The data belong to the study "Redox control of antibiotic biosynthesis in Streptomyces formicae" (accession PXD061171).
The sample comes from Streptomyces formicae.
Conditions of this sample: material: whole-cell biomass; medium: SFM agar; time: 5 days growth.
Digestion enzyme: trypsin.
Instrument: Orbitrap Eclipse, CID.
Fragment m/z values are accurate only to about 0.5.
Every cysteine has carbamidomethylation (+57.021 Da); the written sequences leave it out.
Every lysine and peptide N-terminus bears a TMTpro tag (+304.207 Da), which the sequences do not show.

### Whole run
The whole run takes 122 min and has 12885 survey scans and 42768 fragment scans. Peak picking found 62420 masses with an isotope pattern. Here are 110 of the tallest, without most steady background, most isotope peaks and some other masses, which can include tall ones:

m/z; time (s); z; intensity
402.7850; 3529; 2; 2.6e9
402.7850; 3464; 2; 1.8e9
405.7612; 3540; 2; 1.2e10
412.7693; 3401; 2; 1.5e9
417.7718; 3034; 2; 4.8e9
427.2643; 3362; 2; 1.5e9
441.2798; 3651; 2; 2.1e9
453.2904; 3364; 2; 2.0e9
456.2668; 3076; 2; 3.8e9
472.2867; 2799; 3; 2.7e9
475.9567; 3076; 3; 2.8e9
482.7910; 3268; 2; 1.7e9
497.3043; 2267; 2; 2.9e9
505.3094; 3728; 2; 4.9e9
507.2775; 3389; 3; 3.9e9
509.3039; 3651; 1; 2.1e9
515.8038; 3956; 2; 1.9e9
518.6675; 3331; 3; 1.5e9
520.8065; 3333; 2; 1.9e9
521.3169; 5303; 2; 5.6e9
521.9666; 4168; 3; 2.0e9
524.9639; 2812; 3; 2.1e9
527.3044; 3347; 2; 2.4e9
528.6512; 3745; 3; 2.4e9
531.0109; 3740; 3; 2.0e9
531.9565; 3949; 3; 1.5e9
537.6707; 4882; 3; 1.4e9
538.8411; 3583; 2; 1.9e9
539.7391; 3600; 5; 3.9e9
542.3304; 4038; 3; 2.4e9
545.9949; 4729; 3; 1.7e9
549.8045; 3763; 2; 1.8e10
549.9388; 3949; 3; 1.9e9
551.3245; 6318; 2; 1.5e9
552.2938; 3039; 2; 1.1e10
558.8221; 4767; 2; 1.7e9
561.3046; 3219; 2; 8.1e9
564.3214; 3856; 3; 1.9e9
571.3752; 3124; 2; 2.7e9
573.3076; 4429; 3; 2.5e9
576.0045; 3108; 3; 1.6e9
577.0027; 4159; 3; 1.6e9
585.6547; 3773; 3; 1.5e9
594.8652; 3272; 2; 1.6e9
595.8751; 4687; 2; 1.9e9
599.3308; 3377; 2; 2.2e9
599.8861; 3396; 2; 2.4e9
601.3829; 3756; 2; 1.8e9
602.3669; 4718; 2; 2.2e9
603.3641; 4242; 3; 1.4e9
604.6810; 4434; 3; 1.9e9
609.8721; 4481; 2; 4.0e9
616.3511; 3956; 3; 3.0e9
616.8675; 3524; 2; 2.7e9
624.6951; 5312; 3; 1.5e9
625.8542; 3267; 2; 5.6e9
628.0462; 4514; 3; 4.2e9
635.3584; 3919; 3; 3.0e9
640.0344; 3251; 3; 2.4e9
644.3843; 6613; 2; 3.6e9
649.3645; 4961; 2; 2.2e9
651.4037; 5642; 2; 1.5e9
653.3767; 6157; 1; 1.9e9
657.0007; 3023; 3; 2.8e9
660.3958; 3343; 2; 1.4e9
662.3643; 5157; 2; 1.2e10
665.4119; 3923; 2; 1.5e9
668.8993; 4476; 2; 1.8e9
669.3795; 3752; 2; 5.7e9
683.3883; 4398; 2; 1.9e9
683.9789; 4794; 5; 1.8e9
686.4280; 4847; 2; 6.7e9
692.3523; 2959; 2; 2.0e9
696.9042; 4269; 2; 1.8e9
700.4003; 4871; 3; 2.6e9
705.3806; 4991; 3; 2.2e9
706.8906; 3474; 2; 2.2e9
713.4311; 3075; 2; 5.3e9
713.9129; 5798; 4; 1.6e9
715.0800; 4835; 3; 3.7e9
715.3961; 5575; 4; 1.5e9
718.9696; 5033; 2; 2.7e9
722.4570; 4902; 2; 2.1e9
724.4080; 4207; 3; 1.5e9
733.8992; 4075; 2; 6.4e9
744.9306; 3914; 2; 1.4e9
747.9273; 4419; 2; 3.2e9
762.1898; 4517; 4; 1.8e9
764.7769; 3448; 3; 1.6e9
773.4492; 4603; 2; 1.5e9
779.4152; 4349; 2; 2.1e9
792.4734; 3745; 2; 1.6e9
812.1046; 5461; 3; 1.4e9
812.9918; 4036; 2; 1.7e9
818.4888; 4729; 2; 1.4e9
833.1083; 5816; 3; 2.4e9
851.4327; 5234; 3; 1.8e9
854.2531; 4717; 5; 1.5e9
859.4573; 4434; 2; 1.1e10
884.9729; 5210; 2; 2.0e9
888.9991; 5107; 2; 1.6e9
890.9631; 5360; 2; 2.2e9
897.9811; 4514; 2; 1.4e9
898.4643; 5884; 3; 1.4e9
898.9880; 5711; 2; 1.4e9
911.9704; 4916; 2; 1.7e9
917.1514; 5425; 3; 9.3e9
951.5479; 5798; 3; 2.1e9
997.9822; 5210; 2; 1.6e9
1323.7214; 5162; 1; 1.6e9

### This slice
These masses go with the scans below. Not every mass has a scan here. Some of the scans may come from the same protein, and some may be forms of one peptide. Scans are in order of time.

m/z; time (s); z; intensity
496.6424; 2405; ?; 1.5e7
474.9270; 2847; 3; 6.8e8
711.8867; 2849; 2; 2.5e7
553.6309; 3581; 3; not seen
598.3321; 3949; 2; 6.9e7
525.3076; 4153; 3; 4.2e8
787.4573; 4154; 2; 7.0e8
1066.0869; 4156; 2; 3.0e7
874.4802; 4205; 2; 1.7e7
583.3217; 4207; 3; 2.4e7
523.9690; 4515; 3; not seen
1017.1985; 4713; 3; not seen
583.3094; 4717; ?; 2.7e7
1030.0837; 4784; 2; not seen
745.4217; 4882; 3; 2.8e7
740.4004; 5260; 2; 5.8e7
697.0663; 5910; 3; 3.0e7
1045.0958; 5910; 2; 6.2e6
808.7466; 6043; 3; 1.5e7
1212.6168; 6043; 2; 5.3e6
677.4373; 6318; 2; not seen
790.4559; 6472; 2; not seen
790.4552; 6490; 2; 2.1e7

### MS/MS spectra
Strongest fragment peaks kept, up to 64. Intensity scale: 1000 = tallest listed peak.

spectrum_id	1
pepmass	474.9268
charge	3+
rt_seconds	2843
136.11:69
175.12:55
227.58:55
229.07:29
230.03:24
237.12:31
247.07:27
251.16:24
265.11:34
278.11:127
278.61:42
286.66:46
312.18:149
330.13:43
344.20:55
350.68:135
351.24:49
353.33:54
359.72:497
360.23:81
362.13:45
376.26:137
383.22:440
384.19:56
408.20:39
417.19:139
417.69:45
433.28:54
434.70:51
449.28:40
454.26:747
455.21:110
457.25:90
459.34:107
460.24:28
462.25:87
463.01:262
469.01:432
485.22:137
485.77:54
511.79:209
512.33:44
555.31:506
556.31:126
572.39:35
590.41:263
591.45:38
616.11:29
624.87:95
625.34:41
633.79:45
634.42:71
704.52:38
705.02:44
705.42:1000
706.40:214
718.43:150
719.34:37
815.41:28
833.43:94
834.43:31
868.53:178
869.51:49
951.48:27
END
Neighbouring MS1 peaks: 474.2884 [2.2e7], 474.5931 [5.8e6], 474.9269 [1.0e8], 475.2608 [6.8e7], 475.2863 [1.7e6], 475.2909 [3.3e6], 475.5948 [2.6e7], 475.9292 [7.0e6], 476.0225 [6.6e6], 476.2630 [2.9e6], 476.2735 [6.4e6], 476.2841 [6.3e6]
Candidates:
  ATLDYTAAHR (0.99)
From: Peptidase M14 domain-containing protein (KY5_2482, A0A291Q6T9)
Assignments: {"175.12": "y(1)", "312.18": "y(2)", "383.22": "y(3)", "454.26": "y(4)", "555.31": "y(5)", "278.11": "y(5)^2", "718.43": "y(6)", "359.72": "y(6)^2", "833.43": "y(7)", "417.19": "y(7)^2", "376.26": "b(1)", "590.41": "b(3)", "705.42": "b(4)", "868.53": "b(5)", "434.70": "b(5)^2", "485.22": "b(6)^2", "624.87": "b(9)^2", "350.68": "y(6)-H2O^2", "815.41": "y(7)-H2O", "459.34": "b(2)-H2O", "572.39": "b(3)-H2O", "951.48": "b(6)-H2O", "511.79": "b(7)-H2O^2", "449.28": "a(2)", "469.01": "parent-H2O^3", "136.11": "immonium Y", "384.19": "y(3)+i", "455.21": "y(4)+i", "460.24": "b(2)-H2O+i", "591.45": "b(3)+i", "706.40": "b(4)+i", "719.34": "y(6)+i", "834.43": "y(7)+i", "869.51": "b(5)+i"}

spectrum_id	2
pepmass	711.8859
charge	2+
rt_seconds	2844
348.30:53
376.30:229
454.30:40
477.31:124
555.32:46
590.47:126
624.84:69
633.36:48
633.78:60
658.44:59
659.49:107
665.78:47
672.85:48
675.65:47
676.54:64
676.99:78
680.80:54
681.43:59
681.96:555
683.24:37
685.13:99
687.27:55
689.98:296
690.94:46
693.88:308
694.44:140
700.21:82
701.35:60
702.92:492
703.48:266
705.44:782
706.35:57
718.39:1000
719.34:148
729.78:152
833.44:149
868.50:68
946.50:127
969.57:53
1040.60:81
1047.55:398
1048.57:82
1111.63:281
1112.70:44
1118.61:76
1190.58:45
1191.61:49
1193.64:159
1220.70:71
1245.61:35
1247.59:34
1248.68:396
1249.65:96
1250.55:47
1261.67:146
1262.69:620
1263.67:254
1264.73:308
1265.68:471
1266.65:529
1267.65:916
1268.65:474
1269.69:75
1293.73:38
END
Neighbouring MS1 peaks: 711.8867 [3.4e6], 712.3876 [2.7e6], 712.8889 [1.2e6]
The same neutral mass as scan 1, in a different charge state and at about the same time. The peaks in common include that scan's b(1), b(3), b(4), b(5), y(4), y(5), y(6) and y(7).
Candidates:
  ATLDYTAAHR (0.99)
From: Peptidase M14 domain-containing protein (KY5_2482, A0A291Q6T9)
Assignments: {"454.30": "y(4)", "555.32": "y(5)", "718.39": "y(6)", "833.44": "y(7)", "946.50": "y(8)", "1047.55": "y(9)", "376.30": "b(1)", "477.31": "b(2)", "590.47": "b(3)", "705.44": "b(4)", "868.50": "b(5)", "969.57": "b(6)", "1040.60": "b(7)", "1111.63": "b(8)", "1248.68": "b(9)", "348.30": "a(1)", "1220.70": "a(9)", "702.92": "parent-H2O^2", "706.35": "b(4)+i", "719.34": "y(6)+i", "1048.57": "y(9)+i", "1112.70": "b(8)+i", "1249.65": "b(9)+i"}

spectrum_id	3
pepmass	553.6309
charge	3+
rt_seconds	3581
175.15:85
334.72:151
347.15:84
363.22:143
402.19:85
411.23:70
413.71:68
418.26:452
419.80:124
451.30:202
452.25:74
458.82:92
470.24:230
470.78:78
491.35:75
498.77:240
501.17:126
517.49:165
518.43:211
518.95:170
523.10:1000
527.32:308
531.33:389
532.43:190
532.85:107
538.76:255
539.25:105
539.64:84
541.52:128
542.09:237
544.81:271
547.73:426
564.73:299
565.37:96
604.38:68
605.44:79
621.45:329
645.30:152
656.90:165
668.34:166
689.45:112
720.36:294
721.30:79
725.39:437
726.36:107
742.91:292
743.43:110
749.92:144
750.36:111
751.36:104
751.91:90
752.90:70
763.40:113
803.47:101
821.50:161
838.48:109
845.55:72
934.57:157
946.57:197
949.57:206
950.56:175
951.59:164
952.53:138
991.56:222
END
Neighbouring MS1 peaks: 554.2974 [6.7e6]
Candidates:
  SVNDTLGHLAGDR (0.99)
From: Phosphodiesterase (KY5_5653, A0A291QG54)
Assignments: {"175.15": "y(1)", "347.15": "y(3)", "418.26": "y(4)", "531.33": "y(5)", "668.34": "y(6)", "334.72": "y(6)^2", "725.39": "y(7)", "363.22": "y(7)^2", "838.48": "y(8)", "419.80": "y(8)^2", "470.24": "y(9)^2", "491.35": "b(2)", "605.44": "b(3)", "720.36": "b(4)", "821.50": "b(5)", "934.57": "b(6)", "991.56": "b(7)", "564.73": "b(8)^2", "621.45": "b(9)^2", "656.90": "b(10)^2", "742.91": "b(12)^2", "803.47": "b(5)-H2O", "458.82": "b(6)-H2O^2", "547.73": "parent-H2O^3", "721.30": "b(4)+i", "726.36": "y(7)+i"}

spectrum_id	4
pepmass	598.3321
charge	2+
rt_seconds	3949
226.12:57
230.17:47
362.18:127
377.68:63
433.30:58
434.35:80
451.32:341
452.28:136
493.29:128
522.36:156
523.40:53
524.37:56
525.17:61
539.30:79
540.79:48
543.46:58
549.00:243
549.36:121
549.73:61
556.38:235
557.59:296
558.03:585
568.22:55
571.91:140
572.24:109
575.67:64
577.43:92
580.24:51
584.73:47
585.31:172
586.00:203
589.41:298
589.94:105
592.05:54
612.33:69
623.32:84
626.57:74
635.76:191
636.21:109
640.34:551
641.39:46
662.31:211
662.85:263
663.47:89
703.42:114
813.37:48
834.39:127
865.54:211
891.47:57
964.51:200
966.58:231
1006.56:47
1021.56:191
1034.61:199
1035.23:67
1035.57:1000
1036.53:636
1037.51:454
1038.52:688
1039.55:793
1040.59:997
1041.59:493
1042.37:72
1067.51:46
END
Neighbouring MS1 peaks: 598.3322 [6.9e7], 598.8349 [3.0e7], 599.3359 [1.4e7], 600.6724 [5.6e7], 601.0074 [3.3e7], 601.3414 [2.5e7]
Candidates:
  GMFPQVGR (0.90)
From: Peptidase M14 domain-containing protein (KY5_2482, A0A291Q6T9)
Assignments: {"230.17": "y(4)^2", "556.38": "y(5)", "703.42": "y(6)", "834.39": "y(7)", "362.18": "b(1)", "493.29": "b(2)", "640.34": "b(3)", "865.54": "b(5)", "964.51": "b(6)", "1021.56": "b(7)", "539.30": "y(5)-NH3", "623.32": "b(3)-NH3", "612.33": "a(3)", "589.41": "parent-H2O^2", "641.39": "b(3)+i"}

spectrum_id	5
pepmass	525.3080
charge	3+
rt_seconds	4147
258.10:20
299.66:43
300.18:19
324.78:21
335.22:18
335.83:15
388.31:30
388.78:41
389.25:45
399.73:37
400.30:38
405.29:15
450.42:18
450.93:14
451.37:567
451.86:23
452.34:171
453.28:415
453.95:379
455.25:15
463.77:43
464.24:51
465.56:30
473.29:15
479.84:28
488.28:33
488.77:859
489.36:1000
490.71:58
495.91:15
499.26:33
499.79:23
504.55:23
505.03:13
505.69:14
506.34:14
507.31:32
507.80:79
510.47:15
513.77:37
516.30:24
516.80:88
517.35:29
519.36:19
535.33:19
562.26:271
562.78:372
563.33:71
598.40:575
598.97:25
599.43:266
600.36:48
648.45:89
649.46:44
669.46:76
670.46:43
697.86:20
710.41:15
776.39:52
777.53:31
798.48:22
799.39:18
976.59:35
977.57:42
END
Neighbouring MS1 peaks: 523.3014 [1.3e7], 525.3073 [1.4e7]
Candidates:
  ETIQEAFK (0.99)
From: Alkyl hydroperoxide reductase AhpD (ahpD, A0A291QFF7)
Assignments: {"451.37": "y(1)", "598.40": "y(2)", "669.46": "y(3)", "798.48": "y(4)", "399.73": "y(4)^2", "463.77": "y(5)^2", "648.45": "b(3)", "776.39": "b(4)", "388.78": "b(4)^2", "453.28": "b(5)^2", "976.59": "b(6)", "488.77": "b(6)^2", "562.78": "b(7)^2", "517.35": "b(2)-H2O", "479.84": "b(6)-H2O^2", "507.31": "a(2)", "649.46": "b(3)+i", "670.46": "y(3)+i", "777.53": "b(4)+i"}

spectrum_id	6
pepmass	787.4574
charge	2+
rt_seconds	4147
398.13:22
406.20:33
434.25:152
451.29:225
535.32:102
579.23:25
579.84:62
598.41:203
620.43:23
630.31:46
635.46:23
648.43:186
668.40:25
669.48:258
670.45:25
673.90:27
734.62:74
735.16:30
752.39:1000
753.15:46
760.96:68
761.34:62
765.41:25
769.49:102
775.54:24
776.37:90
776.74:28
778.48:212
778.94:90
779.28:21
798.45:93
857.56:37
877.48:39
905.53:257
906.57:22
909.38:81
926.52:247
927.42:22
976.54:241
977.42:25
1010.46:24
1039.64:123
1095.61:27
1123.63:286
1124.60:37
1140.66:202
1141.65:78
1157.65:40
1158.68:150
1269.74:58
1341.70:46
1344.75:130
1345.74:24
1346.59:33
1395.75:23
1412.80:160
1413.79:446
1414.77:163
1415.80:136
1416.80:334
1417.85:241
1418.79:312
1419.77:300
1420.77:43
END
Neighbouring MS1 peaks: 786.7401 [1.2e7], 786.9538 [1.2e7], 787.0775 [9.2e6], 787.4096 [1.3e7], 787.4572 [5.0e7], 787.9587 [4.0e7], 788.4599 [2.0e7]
Same neutral mass as scan 5, at another charge and at about the same time. Shared peaks include that scan's b(3), b(4), b(6), y(1), y(2), y(3) and y(4).
Candidates:
  ETIQEAFK (0.99)
From: Alkyl hydroperoxide reductase AhpD (ahpD, A0A291QFF7)
Assignments: {"451.29": "y(1)", "598.41": "y(2)", "669.48": "y(3)", "798.45": "y(4)", "926.52": "y(5)", "1039.64": "y(6)", "1140.66": "y(7)", "434.25": "b(1)", "535.32": "b(2)", "648.43": "b(3)", "776.37": "b(4)", "905.53": "b(5)", "976.54": "b(6)", "1123.63": "b(7)", "630.31": "b(3)-H2O", "406.20": "a(1)", "620.43": "a(3)", "877.48": "a(5)", "1095.61": "a(7)", "778.48": "parent-H2O^2", "670.45": "y(3)+i", "906.57": "b(5)+i", "927.42": "y(5)+i", "977.42": "b(6)+i", "1124.60": "b(7)+i", "1141.65": "y(7)+i"}

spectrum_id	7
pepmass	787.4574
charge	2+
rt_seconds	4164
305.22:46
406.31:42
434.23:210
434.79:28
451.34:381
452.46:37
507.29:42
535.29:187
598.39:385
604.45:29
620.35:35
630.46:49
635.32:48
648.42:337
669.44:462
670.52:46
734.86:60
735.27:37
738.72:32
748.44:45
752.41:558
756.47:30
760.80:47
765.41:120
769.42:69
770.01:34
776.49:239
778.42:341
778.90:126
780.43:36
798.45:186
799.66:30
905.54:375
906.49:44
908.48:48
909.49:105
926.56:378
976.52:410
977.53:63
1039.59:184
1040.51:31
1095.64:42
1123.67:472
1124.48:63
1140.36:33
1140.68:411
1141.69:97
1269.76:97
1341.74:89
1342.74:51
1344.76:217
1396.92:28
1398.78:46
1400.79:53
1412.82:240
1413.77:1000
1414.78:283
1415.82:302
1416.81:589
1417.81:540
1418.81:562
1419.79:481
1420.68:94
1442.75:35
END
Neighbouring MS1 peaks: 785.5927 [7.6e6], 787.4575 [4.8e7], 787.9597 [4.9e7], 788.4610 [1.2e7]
The same precursor as scan 6 and at about the same time. The peaks in common include scan 6's b(7), y(1), y(2), y(3), y(4), y(5), y(6) and y(7).
Candidates:
  ETIQEAFK (0.99)
From: Alkyl hydroperoxide reductase AhpD (ahpD, A0A291QFF7)
Assignments: {"451.34": "y(1)", "598.39": "y(2)", "669.44": "y(3)", "798.45": "y(4)", "926.56": "y(5)", "1039.59": "y(6)", "1140.68": "y(7)", "434.23": "b(1)", "535.29": "b(2)", "648.42": "b(3)", "776.49": "b(4)", "905.54": "b(5)", "976.52": "b(6)", "1123.67": "b(7)", "780.43": "y(4)-H2O", "908.48": "y(5)-H2O", "909.49": "y(5)-NH3", "630.46": "b(3)-H2O", "406.31": "a(1)", "507.29": "a(2)", "620.35": "a(3)", "748.44": "a(4)", "1095.64": "a(7)", "778.42": "parent-H2O^2", "452.46": "y(1)+i", "670.52": "y(3)+i", "906.49": "b(5)+i", "977.53": "b(6)+i", "1040.51": "y(6)+i", "1124.48": "b(7)+i", "1141.69": "y(7)+i"}

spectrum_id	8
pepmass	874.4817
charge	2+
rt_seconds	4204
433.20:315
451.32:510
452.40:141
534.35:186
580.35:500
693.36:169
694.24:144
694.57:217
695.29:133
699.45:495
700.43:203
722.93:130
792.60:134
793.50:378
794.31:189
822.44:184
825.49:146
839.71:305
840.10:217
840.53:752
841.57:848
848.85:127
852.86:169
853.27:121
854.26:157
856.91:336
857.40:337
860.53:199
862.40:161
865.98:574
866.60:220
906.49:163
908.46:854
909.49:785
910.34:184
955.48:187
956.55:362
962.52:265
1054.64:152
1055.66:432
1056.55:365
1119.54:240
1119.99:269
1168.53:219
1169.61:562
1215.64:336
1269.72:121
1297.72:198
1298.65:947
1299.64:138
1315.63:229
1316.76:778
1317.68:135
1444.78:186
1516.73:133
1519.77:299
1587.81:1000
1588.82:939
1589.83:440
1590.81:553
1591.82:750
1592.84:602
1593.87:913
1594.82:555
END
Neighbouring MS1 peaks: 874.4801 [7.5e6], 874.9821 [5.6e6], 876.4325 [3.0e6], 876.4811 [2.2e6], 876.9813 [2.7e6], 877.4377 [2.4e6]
Candidates:
  QTCVDFIEK (0.99)
From: MbtH protein (KY5_3445c, A0A291QAF5)
Assignments: {"451.32": "y(1)", "580.35": "y(2)", "693.36": "y(3)", "840.53": "y(4)", "955.48": "y(5)", "1054.64": "y(6)", "1315.63": "y(8)", "433.20": "b(1)", "534.35": "b(2)", "793.50": "b(4)", "908.46": "b(5)", "1055.66": "b(6)", "1168.53": "b(7)", "822.44": "y(4)-H2O", "1297.72": "b(8) or y(8)-H2O", "452.40": "y(1)+i", "794.31": "b(4)+i", "1056.55": "b(6)+i"}

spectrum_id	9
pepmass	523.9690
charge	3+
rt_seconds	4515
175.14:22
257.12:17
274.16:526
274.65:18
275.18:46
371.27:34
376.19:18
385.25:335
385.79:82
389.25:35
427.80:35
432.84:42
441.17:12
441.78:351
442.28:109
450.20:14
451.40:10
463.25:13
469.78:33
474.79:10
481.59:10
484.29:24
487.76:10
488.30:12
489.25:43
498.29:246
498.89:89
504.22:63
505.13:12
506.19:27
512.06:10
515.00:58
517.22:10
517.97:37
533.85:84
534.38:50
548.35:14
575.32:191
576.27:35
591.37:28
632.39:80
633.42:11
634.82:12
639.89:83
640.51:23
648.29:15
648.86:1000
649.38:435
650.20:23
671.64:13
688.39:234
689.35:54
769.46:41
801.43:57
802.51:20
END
Candidates:
  LVDHLLAN(deam)DVR (0.99)
From: Peptidase M14 domain-containing protein (KY5_2482, A0A291Q6T9)
Assignments: {"175.14": "y(1)", "274.16": "y(2)", "389.25": "y(3)", "504.22": "y(4)", "575.32": "y(5)", "688.39": "y(6)", "801.43": "y(7)", "469.78": "y(8)^2", "632.39": "b(3)", "769.46": "b(4)", "441.78": "b(5)^2", "498.29": "b(6)^2", "533.85": "b(7)^2", "591.37": "b(8)^2", "648.86": "b(9)^2", "371.27": "y(3)-H2O", "432.84": "b(5)-H2O^2", "639.89": "b(9)-H2O^2", "385.25": "b(4)^2 or y(10)^3", "505.13": "y(4)+i", "576.27": "y(5)+i", "633.42": "b(3)+i", "802.51": "y(7)+i"}

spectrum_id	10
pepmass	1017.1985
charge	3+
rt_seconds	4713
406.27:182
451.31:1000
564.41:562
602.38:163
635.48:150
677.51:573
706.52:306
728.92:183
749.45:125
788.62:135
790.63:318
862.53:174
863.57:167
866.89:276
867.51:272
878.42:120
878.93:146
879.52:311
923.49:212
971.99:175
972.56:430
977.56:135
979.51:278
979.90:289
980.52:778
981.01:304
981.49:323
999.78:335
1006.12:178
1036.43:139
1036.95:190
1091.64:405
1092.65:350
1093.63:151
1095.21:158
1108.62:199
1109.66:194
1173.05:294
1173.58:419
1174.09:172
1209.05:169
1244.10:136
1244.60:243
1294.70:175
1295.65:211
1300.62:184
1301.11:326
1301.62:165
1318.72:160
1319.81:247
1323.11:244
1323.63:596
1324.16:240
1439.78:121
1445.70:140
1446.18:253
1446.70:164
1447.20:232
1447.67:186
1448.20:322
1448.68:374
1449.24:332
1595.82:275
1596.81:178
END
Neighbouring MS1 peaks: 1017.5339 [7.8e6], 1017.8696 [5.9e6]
Candidates:
  TPVFIN(deam)NNIHGNEWEGTDAALK (0.85)
  TPVFINN(deam)NIHGNEWEGTDAALK (0.05)
From: Peptidase M14 domain-containing protein (KY5_2482, A0A291Q6T9)
Assignments (first sequence): {"451.31": "y(1)", "564.41": "y(2)", "635.48": "y(3)", "706.52": "y(4)", "979.51": "y(7)", "1108.62": "y(8)", "1294.70": "y(9)", "866.89": "y(13)^2", "979.90": "y(15)^2", "1036.95": "y(16)^2", "1323.11": "y(21)^2", "406.27": "b(1)", "602.38": "b(3)", "749.45": "b(4)", "862.53": "b(5)", "977.56": "b(6)", "1091.64": "b(7)", "1318.72": "b(9)", "878.93": "b(13)^2", "1173.05": "b(18)^2", "1092.65": "b(7)+i"}

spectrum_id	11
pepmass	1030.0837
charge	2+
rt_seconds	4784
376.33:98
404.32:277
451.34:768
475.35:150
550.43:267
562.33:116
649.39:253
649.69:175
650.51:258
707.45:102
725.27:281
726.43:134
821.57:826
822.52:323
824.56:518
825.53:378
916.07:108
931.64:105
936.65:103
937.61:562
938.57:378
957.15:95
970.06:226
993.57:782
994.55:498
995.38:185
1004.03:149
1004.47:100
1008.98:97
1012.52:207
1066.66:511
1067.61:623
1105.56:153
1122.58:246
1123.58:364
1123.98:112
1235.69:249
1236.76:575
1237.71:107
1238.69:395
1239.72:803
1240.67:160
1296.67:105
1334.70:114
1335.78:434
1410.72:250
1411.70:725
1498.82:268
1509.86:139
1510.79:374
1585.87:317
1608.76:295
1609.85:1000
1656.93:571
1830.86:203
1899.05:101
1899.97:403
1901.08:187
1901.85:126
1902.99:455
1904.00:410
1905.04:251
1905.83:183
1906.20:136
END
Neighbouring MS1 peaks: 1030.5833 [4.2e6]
Candidates:
  VASYVLEGDGDVVK (0.99)
From: peptidylprolyl isomerase (KY5_1441c, A0A291Q428)
Assignments: {"451.34": "y(1)", "550.43": "y(2)", "649.39": "y(3)", "821.57": "y(5)", "936.65": "y(6)", "993.57": "y(7)", "1122.58": "y(8)", "1235.69": "y(9)", "1334.70": "y(10)", "404.32": "b(1)", "475.35": "b(2)", "562.33": "b(3)", "824.56": "b(5)", "937.61": "b(6)", "1066.66": "b(7)", "1123.58": "b(8)", "1238.69": "b(9)", "1410.72": "b(11)", "1509.86": "b(12)", "1608.76": "b(13)", "707.45": "b(4)-H2O", "376.33": "a(1)", "1105.56": "y(8)-NH3 or b(8)-H2O", "822.52": "y(5)+i", "938.57": "b(6)+i", "994.55": "y(7)+i"}

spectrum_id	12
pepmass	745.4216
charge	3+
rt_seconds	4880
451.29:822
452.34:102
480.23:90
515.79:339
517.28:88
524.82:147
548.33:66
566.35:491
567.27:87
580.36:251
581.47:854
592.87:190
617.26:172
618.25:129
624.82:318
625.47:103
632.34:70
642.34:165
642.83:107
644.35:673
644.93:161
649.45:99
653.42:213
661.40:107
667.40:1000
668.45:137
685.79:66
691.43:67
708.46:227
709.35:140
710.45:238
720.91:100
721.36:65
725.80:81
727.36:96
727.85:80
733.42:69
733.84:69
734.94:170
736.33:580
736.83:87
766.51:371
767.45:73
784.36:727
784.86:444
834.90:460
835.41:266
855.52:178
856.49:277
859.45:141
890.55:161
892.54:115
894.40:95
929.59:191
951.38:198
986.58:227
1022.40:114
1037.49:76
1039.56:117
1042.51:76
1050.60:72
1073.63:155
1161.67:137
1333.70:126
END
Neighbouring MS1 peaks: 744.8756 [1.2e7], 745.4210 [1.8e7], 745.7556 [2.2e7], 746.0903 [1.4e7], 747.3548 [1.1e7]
Candidates:
  VGSLTGASALSGYVTDK (0.99)
From: D-alanyl-D-alanine carboxypeptidase (KY5_3125c, A0A291Q9J2)
Assignments: {"451.29": "y(1)", "566.35": "y(2)", "667.40": "y(3)", "766.51": "y(4)", "929.59": "y(5)", "986.58": "y(6)", "1073.63": "y(7)", "708.46": "y(11)^2", "736.83": "y(12)^2", "661.40": "b(4)", "890.55": "b(7)", "524.82": "b(9)^2", "1161.67": "b(10)", "581.47": "b(10)^2", "624.82": "b(11)^2", "653.42": "b(12)^2", "734.94": "b(13)^2", "784.36": "b(14)^2", "834.90": "b(15)^2", "892.54": "b(16)^2", "649.45": "y(3)-H2O", "515.79": "b(9)-H2O^2", "644.35": "b(12)-H2O^2", "452.34": "y(1)+i", "567.27": "y(2)+i", "668.45": "y(3)+i", "767.45": "y(4)+i"}

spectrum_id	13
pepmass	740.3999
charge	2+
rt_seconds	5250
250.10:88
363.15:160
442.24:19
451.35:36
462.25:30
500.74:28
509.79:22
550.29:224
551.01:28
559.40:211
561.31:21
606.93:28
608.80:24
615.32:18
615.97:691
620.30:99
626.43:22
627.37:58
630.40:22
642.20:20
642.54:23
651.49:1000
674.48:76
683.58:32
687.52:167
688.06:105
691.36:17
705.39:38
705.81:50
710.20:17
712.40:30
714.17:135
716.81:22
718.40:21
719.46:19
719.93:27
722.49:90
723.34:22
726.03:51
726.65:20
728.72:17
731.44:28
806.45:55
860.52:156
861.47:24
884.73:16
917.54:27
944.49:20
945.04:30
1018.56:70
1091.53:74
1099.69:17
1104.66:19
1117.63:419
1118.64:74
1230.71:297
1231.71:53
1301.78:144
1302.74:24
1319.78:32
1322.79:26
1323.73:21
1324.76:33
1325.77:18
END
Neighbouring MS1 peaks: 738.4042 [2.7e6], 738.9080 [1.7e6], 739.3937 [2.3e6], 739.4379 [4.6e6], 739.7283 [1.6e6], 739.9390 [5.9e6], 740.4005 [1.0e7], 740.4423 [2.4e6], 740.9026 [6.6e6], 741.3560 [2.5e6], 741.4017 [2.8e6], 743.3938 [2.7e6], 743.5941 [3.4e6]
Candidates:
  QQLWGTVLAC (0.99)
From: Alkyl hydroperoxide reductase AhpD (ahpD, A0A291QFF7)
Assignments: {"250.10": "y(2)", "363.15": "y(3)", "462.25": "y(4)", "620.30": "y(6)", "806.45": "y(7)", "561.31": "b(2)", "674.48": "b(3)", "860.52": "b(4)", "917.54": "b(5)", "1018.56": "b(6)", "1117.63": "b(7)", "1230.71": "b(8)", "1301.78": "b(9)", "1099.69": "b(7)-H2O", "731.44": "parent-H2O^2", "861.47": "b(4)+i", "1118.64": "b(7)+i", "1231.71": "b(8)+i", "1302.74": "b(9)+i"}

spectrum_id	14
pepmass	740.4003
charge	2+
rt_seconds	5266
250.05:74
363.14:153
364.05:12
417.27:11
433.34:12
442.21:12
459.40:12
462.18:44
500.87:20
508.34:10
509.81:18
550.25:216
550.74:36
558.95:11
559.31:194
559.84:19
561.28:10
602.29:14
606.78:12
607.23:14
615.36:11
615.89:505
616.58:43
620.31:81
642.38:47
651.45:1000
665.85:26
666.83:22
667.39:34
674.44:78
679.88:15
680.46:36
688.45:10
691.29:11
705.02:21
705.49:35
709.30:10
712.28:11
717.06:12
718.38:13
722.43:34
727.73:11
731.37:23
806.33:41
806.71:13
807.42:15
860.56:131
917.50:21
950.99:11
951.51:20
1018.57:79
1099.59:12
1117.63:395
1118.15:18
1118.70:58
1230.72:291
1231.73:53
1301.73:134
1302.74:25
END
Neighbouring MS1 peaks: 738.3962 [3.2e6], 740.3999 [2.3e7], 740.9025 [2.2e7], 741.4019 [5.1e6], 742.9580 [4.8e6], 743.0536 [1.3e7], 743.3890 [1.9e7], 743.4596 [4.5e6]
Same precursor as scan 13 and at about the same time. The peaks in common include scan 13's b(7), b(8), b(9), y(2), y(3), y(4), y(6) and y(7).
Candidates:
  QQLWGTVLAC (0.99)
From: Alkyl hydroperoxide reductase AhpD (ahpD, A0A291QFF7)
Assignments: {"250.05": "y(2)", "363.14": "y(3)", "462.18": "y(4)", "620.31": "y(6)", "806.33": "y(7)", "674.44": "b(3)", "860.56": "b(4)", "917.50": "b(5)", "1018.57": "b(6)", "1117.63": "b(7)", "1230.72": "b(8)", "1301.73": "b(9)", "731.37": "parent-H2O^2", "364.05": "y(3)+i", "1231.73": "b(8)+i", "1302.74": "b(9)+i"}

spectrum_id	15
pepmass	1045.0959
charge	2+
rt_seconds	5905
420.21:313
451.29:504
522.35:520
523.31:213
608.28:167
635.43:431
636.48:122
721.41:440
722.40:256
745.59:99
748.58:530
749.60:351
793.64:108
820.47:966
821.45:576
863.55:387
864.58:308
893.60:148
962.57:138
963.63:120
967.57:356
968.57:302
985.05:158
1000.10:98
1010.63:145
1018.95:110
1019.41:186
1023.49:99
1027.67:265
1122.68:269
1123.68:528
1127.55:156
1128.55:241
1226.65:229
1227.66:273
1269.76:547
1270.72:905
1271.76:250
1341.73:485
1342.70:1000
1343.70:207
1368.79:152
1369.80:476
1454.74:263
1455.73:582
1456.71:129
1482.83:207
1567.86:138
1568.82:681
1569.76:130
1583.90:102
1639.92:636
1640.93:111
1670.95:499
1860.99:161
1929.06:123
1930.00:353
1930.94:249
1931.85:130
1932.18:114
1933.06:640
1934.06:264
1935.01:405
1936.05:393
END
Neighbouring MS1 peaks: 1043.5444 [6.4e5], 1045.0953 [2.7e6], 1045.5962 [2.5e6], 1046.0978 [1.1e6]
Candidates:
  DSTLVFCVDILAK (0.99)
From: peptidylprolyl isomerase (KY5_1441c, A0A291Q428)
Assignments: {"451.29": "y(1)", "522.35": "y(2)", "635.43": "y(3)", "748.58": "y(4)", "863.55": "y(5)", "962.57": "y(6)", "1122.68": "y(7)", "1269.76": "y(8)", "1368.79": "y(9)", "420.21": "b(1)", "608.28": "b(3)", "721.41": "b(4)", "820.47": "b(5)", "967.57": "b(6)", "1127.55": "b(7)", "1226.65": "b(8)", "1341.73": "b(9)", "1454.74": "b(10)", "1567.86": "b(11)", "523.31": "y(2)+i", "636.48": "y(3)+i", "722.40": "b(4)+i", "821.45": "b(5)+i"}

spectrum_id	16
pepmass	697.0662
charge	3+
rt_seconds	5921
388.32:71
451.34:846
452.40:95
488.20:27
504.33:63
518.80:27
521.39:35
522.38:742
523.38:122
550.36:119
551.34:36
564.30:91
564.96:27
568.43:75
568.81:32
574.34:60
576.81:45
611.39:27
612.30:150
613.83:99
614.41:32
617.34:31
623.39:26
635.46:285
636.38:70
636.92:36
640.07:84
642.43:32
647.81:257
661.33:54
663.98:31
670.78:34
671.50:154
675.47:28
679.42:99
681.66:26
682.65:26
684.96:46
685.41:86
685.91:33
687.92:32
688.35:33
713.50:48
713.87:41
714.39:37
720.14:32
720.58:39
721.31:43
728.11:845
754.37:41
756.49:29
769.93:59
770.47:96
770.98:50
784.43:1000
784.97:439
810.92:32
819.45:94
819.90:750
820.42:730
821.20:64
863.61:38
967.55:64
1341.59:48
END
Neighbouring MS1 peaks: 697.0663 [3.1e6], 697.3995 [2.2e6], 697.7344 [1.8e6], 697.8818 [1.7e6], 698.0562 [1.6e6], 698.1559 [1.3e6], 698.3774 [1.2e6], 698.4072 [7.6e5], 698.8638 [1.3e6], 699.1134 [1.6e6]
Same neutral mass as scan 15, in a different charge state and at about the same time. The peaks in common include scan 15's b(6), b(9), y(1), y(2), y(3) and y(5).
Candidates:
  DSTLVFCVDILAK (0.99)
From: peptidylprolyl isomerase (KY5_1441c, A0A291Q428)
Assignments: {"451.34": "y(1)", "522.38": "y(2)", "635.46": "y(3)", "863.61": "y(5)", "684.96": "y(9)^2", "967.55": "b(6)", "564.30": "b(7)^2", "613.83": "b(8)^2", "1341.59": "b(9)", "671.50": "b(9)^2", "728.11": "b(10)^2", "784.43": "b(11)^2", "819.90": "b(12)^2", "504.33": "y(2)-H2O", "810.92": "b(12)-H2O^2", "452.40": "y(1)+i", "523.38": "y(2)+i", "636.38": "y(3)+i"}

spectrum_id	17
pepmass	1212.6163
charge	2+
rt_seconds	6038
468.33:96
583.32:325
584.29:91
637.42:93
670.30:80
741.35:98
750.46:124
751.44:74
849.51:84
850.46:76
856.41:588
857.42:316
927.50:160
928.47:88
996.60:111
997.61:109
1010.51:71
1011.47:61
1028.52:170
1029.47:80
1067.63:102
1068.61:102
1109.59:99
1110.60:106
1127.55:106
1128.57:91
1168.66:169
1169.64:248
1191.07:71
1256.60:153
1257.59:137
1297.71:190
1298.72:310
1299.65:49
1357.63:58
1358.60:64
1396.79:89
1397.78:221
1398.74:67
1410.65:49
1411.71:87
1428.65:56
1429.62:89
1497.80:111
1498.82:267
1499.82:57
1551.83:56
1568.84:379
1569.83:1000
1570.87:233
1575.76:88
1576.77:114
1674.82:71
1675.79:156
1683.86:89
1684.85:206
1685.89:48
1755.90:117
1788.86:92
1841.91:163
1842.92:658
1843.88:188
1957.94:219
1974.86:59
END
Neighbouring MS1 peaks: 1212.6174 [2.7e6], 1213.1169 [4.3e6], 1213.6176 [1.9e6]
Candidates:
  YDSADATVETAFVLGELYR (0.99)
From: Tellurium resistance protein TerA (KY5_0837c, A0A291Q2Z3)
Assignments: {"637.42": "y(5)", "750.46": "y(6)", "849.51": "y(7)", "996.60": "y(8)", "1067.63": "y(9)", "1168.66": "y(10)", "1297.71": "y(11)", "1396.79": "y(12)", "1497.80": "y(13)", "1568.84": "y(14)", "1683.86": "y(15)", "1841.91": "y(17)", "468.33": "b(1)", "583.32": "b(2)", "670.30": "b(3)", "741.35": "b(4)", "856.41": "b(5)", "927.50": "b(6)", "1028.52": "b(7)", "1127.55": "b(8)", "1256.60": "b(9)", "1357.63": "b(10)", "1428.65": "b(11)", "1575.76": "b(12)", "1674.82": "b(13)", "1551.83": "y(14)-NH3", "1010.51": "b(7)-H2O", "1109.59": "b(8)-H2O", "1410.65": "b(11)-H2O", "584.29": "b(2)+i", "751.44": "y(6)+i", "857.42": "b(5)+i", "928.47": "b(6)+i", "1029.47": "b(7)+i", "1128.57": "b(8)+i", "1257.59": "b(9)+i"}

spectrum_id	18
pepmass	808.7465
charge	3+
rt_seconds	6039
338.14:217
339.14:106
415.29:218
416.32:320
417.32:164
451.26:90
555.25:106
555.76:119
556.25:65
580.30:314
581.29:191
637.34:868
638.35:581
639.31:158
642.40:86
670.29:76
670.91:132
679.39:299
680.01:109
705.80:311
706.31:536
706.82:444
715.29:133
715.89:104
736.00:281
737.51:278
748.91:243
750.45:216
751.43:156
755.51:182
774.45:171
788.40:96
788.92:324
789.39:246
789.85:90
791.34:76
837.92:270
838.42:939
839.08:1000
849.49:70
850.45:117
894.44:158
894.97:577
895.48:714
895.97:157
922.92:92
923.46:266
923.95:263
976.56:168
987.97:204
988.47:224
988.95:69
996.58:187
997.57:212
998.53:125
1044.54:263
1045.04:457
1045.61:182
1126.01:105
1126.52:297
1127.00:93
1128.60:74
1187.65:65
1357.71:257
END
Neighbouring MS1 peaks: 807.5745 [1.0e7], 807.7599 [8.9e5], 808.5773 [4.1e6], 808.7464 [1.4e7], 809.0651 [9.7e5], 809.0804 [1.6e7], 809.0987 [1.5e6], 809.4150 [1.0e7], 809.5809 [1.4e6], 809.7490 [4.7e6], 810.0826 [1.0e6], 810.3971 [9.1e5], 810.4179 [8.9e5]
Same neutral mass as scan 17, in a different charge state and at about the same time. Shared peaks include that scan's b(10), y(5), y(6), y(7) and y(8).
Candidates:
  YDSADATVETAFVLGELYR (0.99)
From: Tellurium resistance protein TerA (KY5_0837c, A0A291Q2Z3)
Assignments: {"338.14": "y(2)", "451.26": "y(3)", "580.30": "y(4)", "637.34": "y(5)", "750.45": "y(6)", "849.49": "y(7)", "996.58": "y(8)", "1357.71": "b(10)", "679.39": "b(10)^2", "715.29": "b(11)^2", "788.40": "b(12)^2", "837.92": "b(13)^2", "894.44": "b(14)^2", "923.46": "b(15)^2", "987.97": "b(16)^2", "1126.01": "b(18)^2", "705.80": "b(11)-H2O^2", "555.25": "a(2)", "642.40": "a(3)"}

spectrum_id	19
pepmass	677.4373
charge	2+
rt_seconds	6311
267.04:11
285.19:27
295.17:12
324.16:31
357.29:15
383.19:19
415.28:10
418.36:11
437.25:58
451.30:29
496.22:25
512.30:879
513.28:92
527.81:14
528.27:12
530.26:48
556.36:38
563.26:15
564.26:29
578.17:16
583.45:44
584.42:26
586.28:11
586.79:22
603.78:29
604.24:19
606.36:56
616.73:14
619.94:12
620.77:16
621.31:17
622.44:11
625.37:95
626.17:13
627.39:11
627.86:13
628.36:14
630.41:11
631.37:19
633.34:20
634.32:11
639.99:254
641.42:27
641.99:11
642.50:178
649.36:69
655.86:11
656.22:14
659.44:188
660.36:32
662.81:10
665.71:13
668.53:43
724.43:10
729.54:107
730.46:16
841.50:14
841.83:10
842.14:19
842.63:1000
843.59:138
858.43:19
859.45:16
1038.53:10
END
Candidates:
  VLIVIPPELG (0.70)
  other (0.30)
From: peptidylprolyl isomerase (KY5_1441c, A0A291Q428), if the peptide is right
Assignments: {"512.30": "y(5)", "625.37": "y(6)", "729.54": "b(4)", "842.63": "b(5)", "668.53": "parent-H2O^2", "513.28": "y(5)+i", "730.46": "b(4)+i", "843.59": "b(5)+i"}

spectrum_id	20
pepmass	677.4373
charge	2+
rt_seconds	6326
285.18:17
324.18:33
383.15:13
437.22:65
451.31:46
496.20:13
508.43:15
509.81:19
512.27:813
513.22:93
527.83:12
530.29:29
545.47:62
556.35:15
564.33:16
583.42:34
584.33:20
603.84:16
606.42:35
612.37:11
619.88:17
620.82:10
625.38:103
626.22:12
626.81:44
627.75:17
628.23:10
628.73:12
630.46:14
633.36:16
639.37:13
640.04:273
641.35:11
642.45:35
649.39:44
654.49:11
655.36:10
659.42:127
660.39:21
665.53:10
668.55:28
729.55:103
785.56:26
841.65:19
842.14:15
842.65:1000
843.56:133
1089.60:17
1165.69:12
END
Candidates:
  VLIVIPPELG (0.70)
  other (0.30)
From: peptidylprolyl isomerase (KY5_1441c, A0A291Q428), if the peptide is right
Assignments: {"512.27": "y(5)", "625.38": "y(6)", "729.55": "b(4)", "842.65": "b(5)", "668.55": "parent-H2O^2", "513.22": "y(5)+i", "626.22": "y(6)+i", "843.56": "b(5)+i"}

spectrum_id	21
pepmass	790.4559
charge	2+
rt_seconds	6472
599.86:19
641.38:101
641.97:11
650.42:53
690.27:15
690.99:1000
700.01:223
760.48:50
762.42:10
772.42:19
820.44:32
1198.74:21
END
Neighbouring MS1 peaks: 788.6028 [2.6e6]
Candidates:
  GWVIPVEITVY (0.60)
  other (0.40)
From: Large ribosomal subunit protein uL11 (rplK, A0A291QE01), if the peptide is right
Assignments: {"820.44": "y(7)", "760.48": "b(4)", "1198.74": "b(8)"}

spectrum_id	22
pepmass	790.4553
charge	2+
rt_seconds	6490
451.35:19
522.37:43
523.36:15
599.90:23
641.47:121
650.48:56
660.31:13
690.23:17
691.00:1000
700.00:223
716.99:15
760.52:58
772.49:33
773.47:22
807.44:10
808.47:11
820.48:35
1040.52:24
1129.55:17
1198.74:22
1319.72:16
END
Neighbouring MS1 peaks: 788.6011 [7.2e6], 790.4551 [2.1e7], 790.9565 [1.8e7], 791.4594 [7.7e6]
Candidates:
  GWVIPVEITVY (0.60)
  other (0.40)
From: Large ribosomal subunit protein uL11 (rplK, A0A291QE01), if the peptide is right
Assignments: {"820.48": "y(7)", "760.52": "b(4)", "1198.74": "b(8)"}

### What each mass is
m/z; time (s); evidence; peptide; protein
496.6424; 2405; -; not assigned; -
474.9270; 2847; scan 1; ATLDYTAAHR; Peptidase M14 domain-containing protein (A0A291Q6T9)
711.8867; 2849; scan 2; ATLDYTAAHR; Peptidase M14 domain-containing protein (A0A291Q6T9)
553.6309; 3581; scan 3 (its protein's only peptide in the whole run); SVNDTLGHLAGDR; Phosphodiesterase (A0A291QG54) (rests on one peptide)
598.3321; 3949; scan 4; GMFPQVGR; Peptidase M14 domain-containing protein (A0A291Q6T9)
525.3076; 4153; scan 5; ETIQEAFK; ahpD
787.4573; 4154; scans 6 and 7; ETIQEAFK; ahpD
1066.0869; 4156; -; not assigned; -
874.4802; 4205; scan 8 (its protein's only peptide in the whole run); QTCVDFIEK; MbtH protein (A0A291QAF5) (rests on one peptide)
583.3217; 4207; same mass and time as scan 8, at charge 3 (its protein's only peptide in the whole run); QTCVDFIEK; MbtH protein (A0A291QAF5) (rests on one peptide)
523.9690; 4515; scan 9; LVDHLLAN(deam)DVR; Peptidase M14 domain-containing protein (A0A291Q6T9)
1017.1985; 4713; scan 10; TPVFIN(deam)NNIHGNEWEGTDAALK (site uncertain); Peptidase M14 domain-containing protein (A0A291Q6T9)
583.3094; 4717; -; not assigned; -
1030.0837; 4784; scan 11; VASYVLEGDGDVVK; peptidylprolyl isomerase (A0A291Q428)
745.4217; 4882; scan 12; VGSLTGASALSGYVTDK; D-alanyl-D-alanine carboxypeptidase (A0A291Q9J2)
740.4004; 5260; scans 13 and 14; QQLWGTVLAC; ahpD
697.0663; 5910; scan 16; DSTLVFCVDILAK; peptidylprolyl isomerase (A0A291Q428)
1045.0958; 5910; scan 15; DSTLVFCVDILAK; peptidylprolyl isomerase (A0A291Q428)
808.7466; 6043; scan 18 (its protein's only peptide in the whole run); YDSADATVETAFVLGELYR; Tellurium resistance protein TerA (A0A291Q2Z3) (rests on one peptide)
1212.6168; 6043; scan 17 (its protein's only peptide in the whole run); YDSADATVETAFVLGELYR; Tellurium resistance protein TerA (A0A291Q2Z3) (rests on one peptide)
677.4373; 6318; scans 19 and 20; VLIVIPPELG (uncertain); peptidylprolyl isomerase (A0A291Q428), if the peptide is right
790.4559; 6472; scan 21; GWVIPVEITVY (uncertain); rplK, if the peptide is right
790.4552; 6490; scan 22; GWVIPVEITVY (uncertain); rplK, if the peptide is right

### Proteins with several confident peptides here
- Scans 1, 2, 4, 9 and 10: 4 peptides of Peptidase M14 domain-containing protein (KY5_2482, A0A291Q6T9). These scans cover residues 185-206, 407-416, 482-492 and 849-856 of its 862 residues.
- Scans 5, 6, 7, 13 and 14: 2 peptides of Alkyl hydroperoxide reductase AhpD (ahpD, A0A291QFF7). These scans cover residues 33-42 and 150-157 of its 176 residues.
- Scans 11, 15 and 16: 2 peptides of peptidylprolyl isomerase (KY5_1441c, A0A291Q428). These scans cover residues 229-242 and 319-331 of its 331 residues. Scans 19 and 20 may belong here too.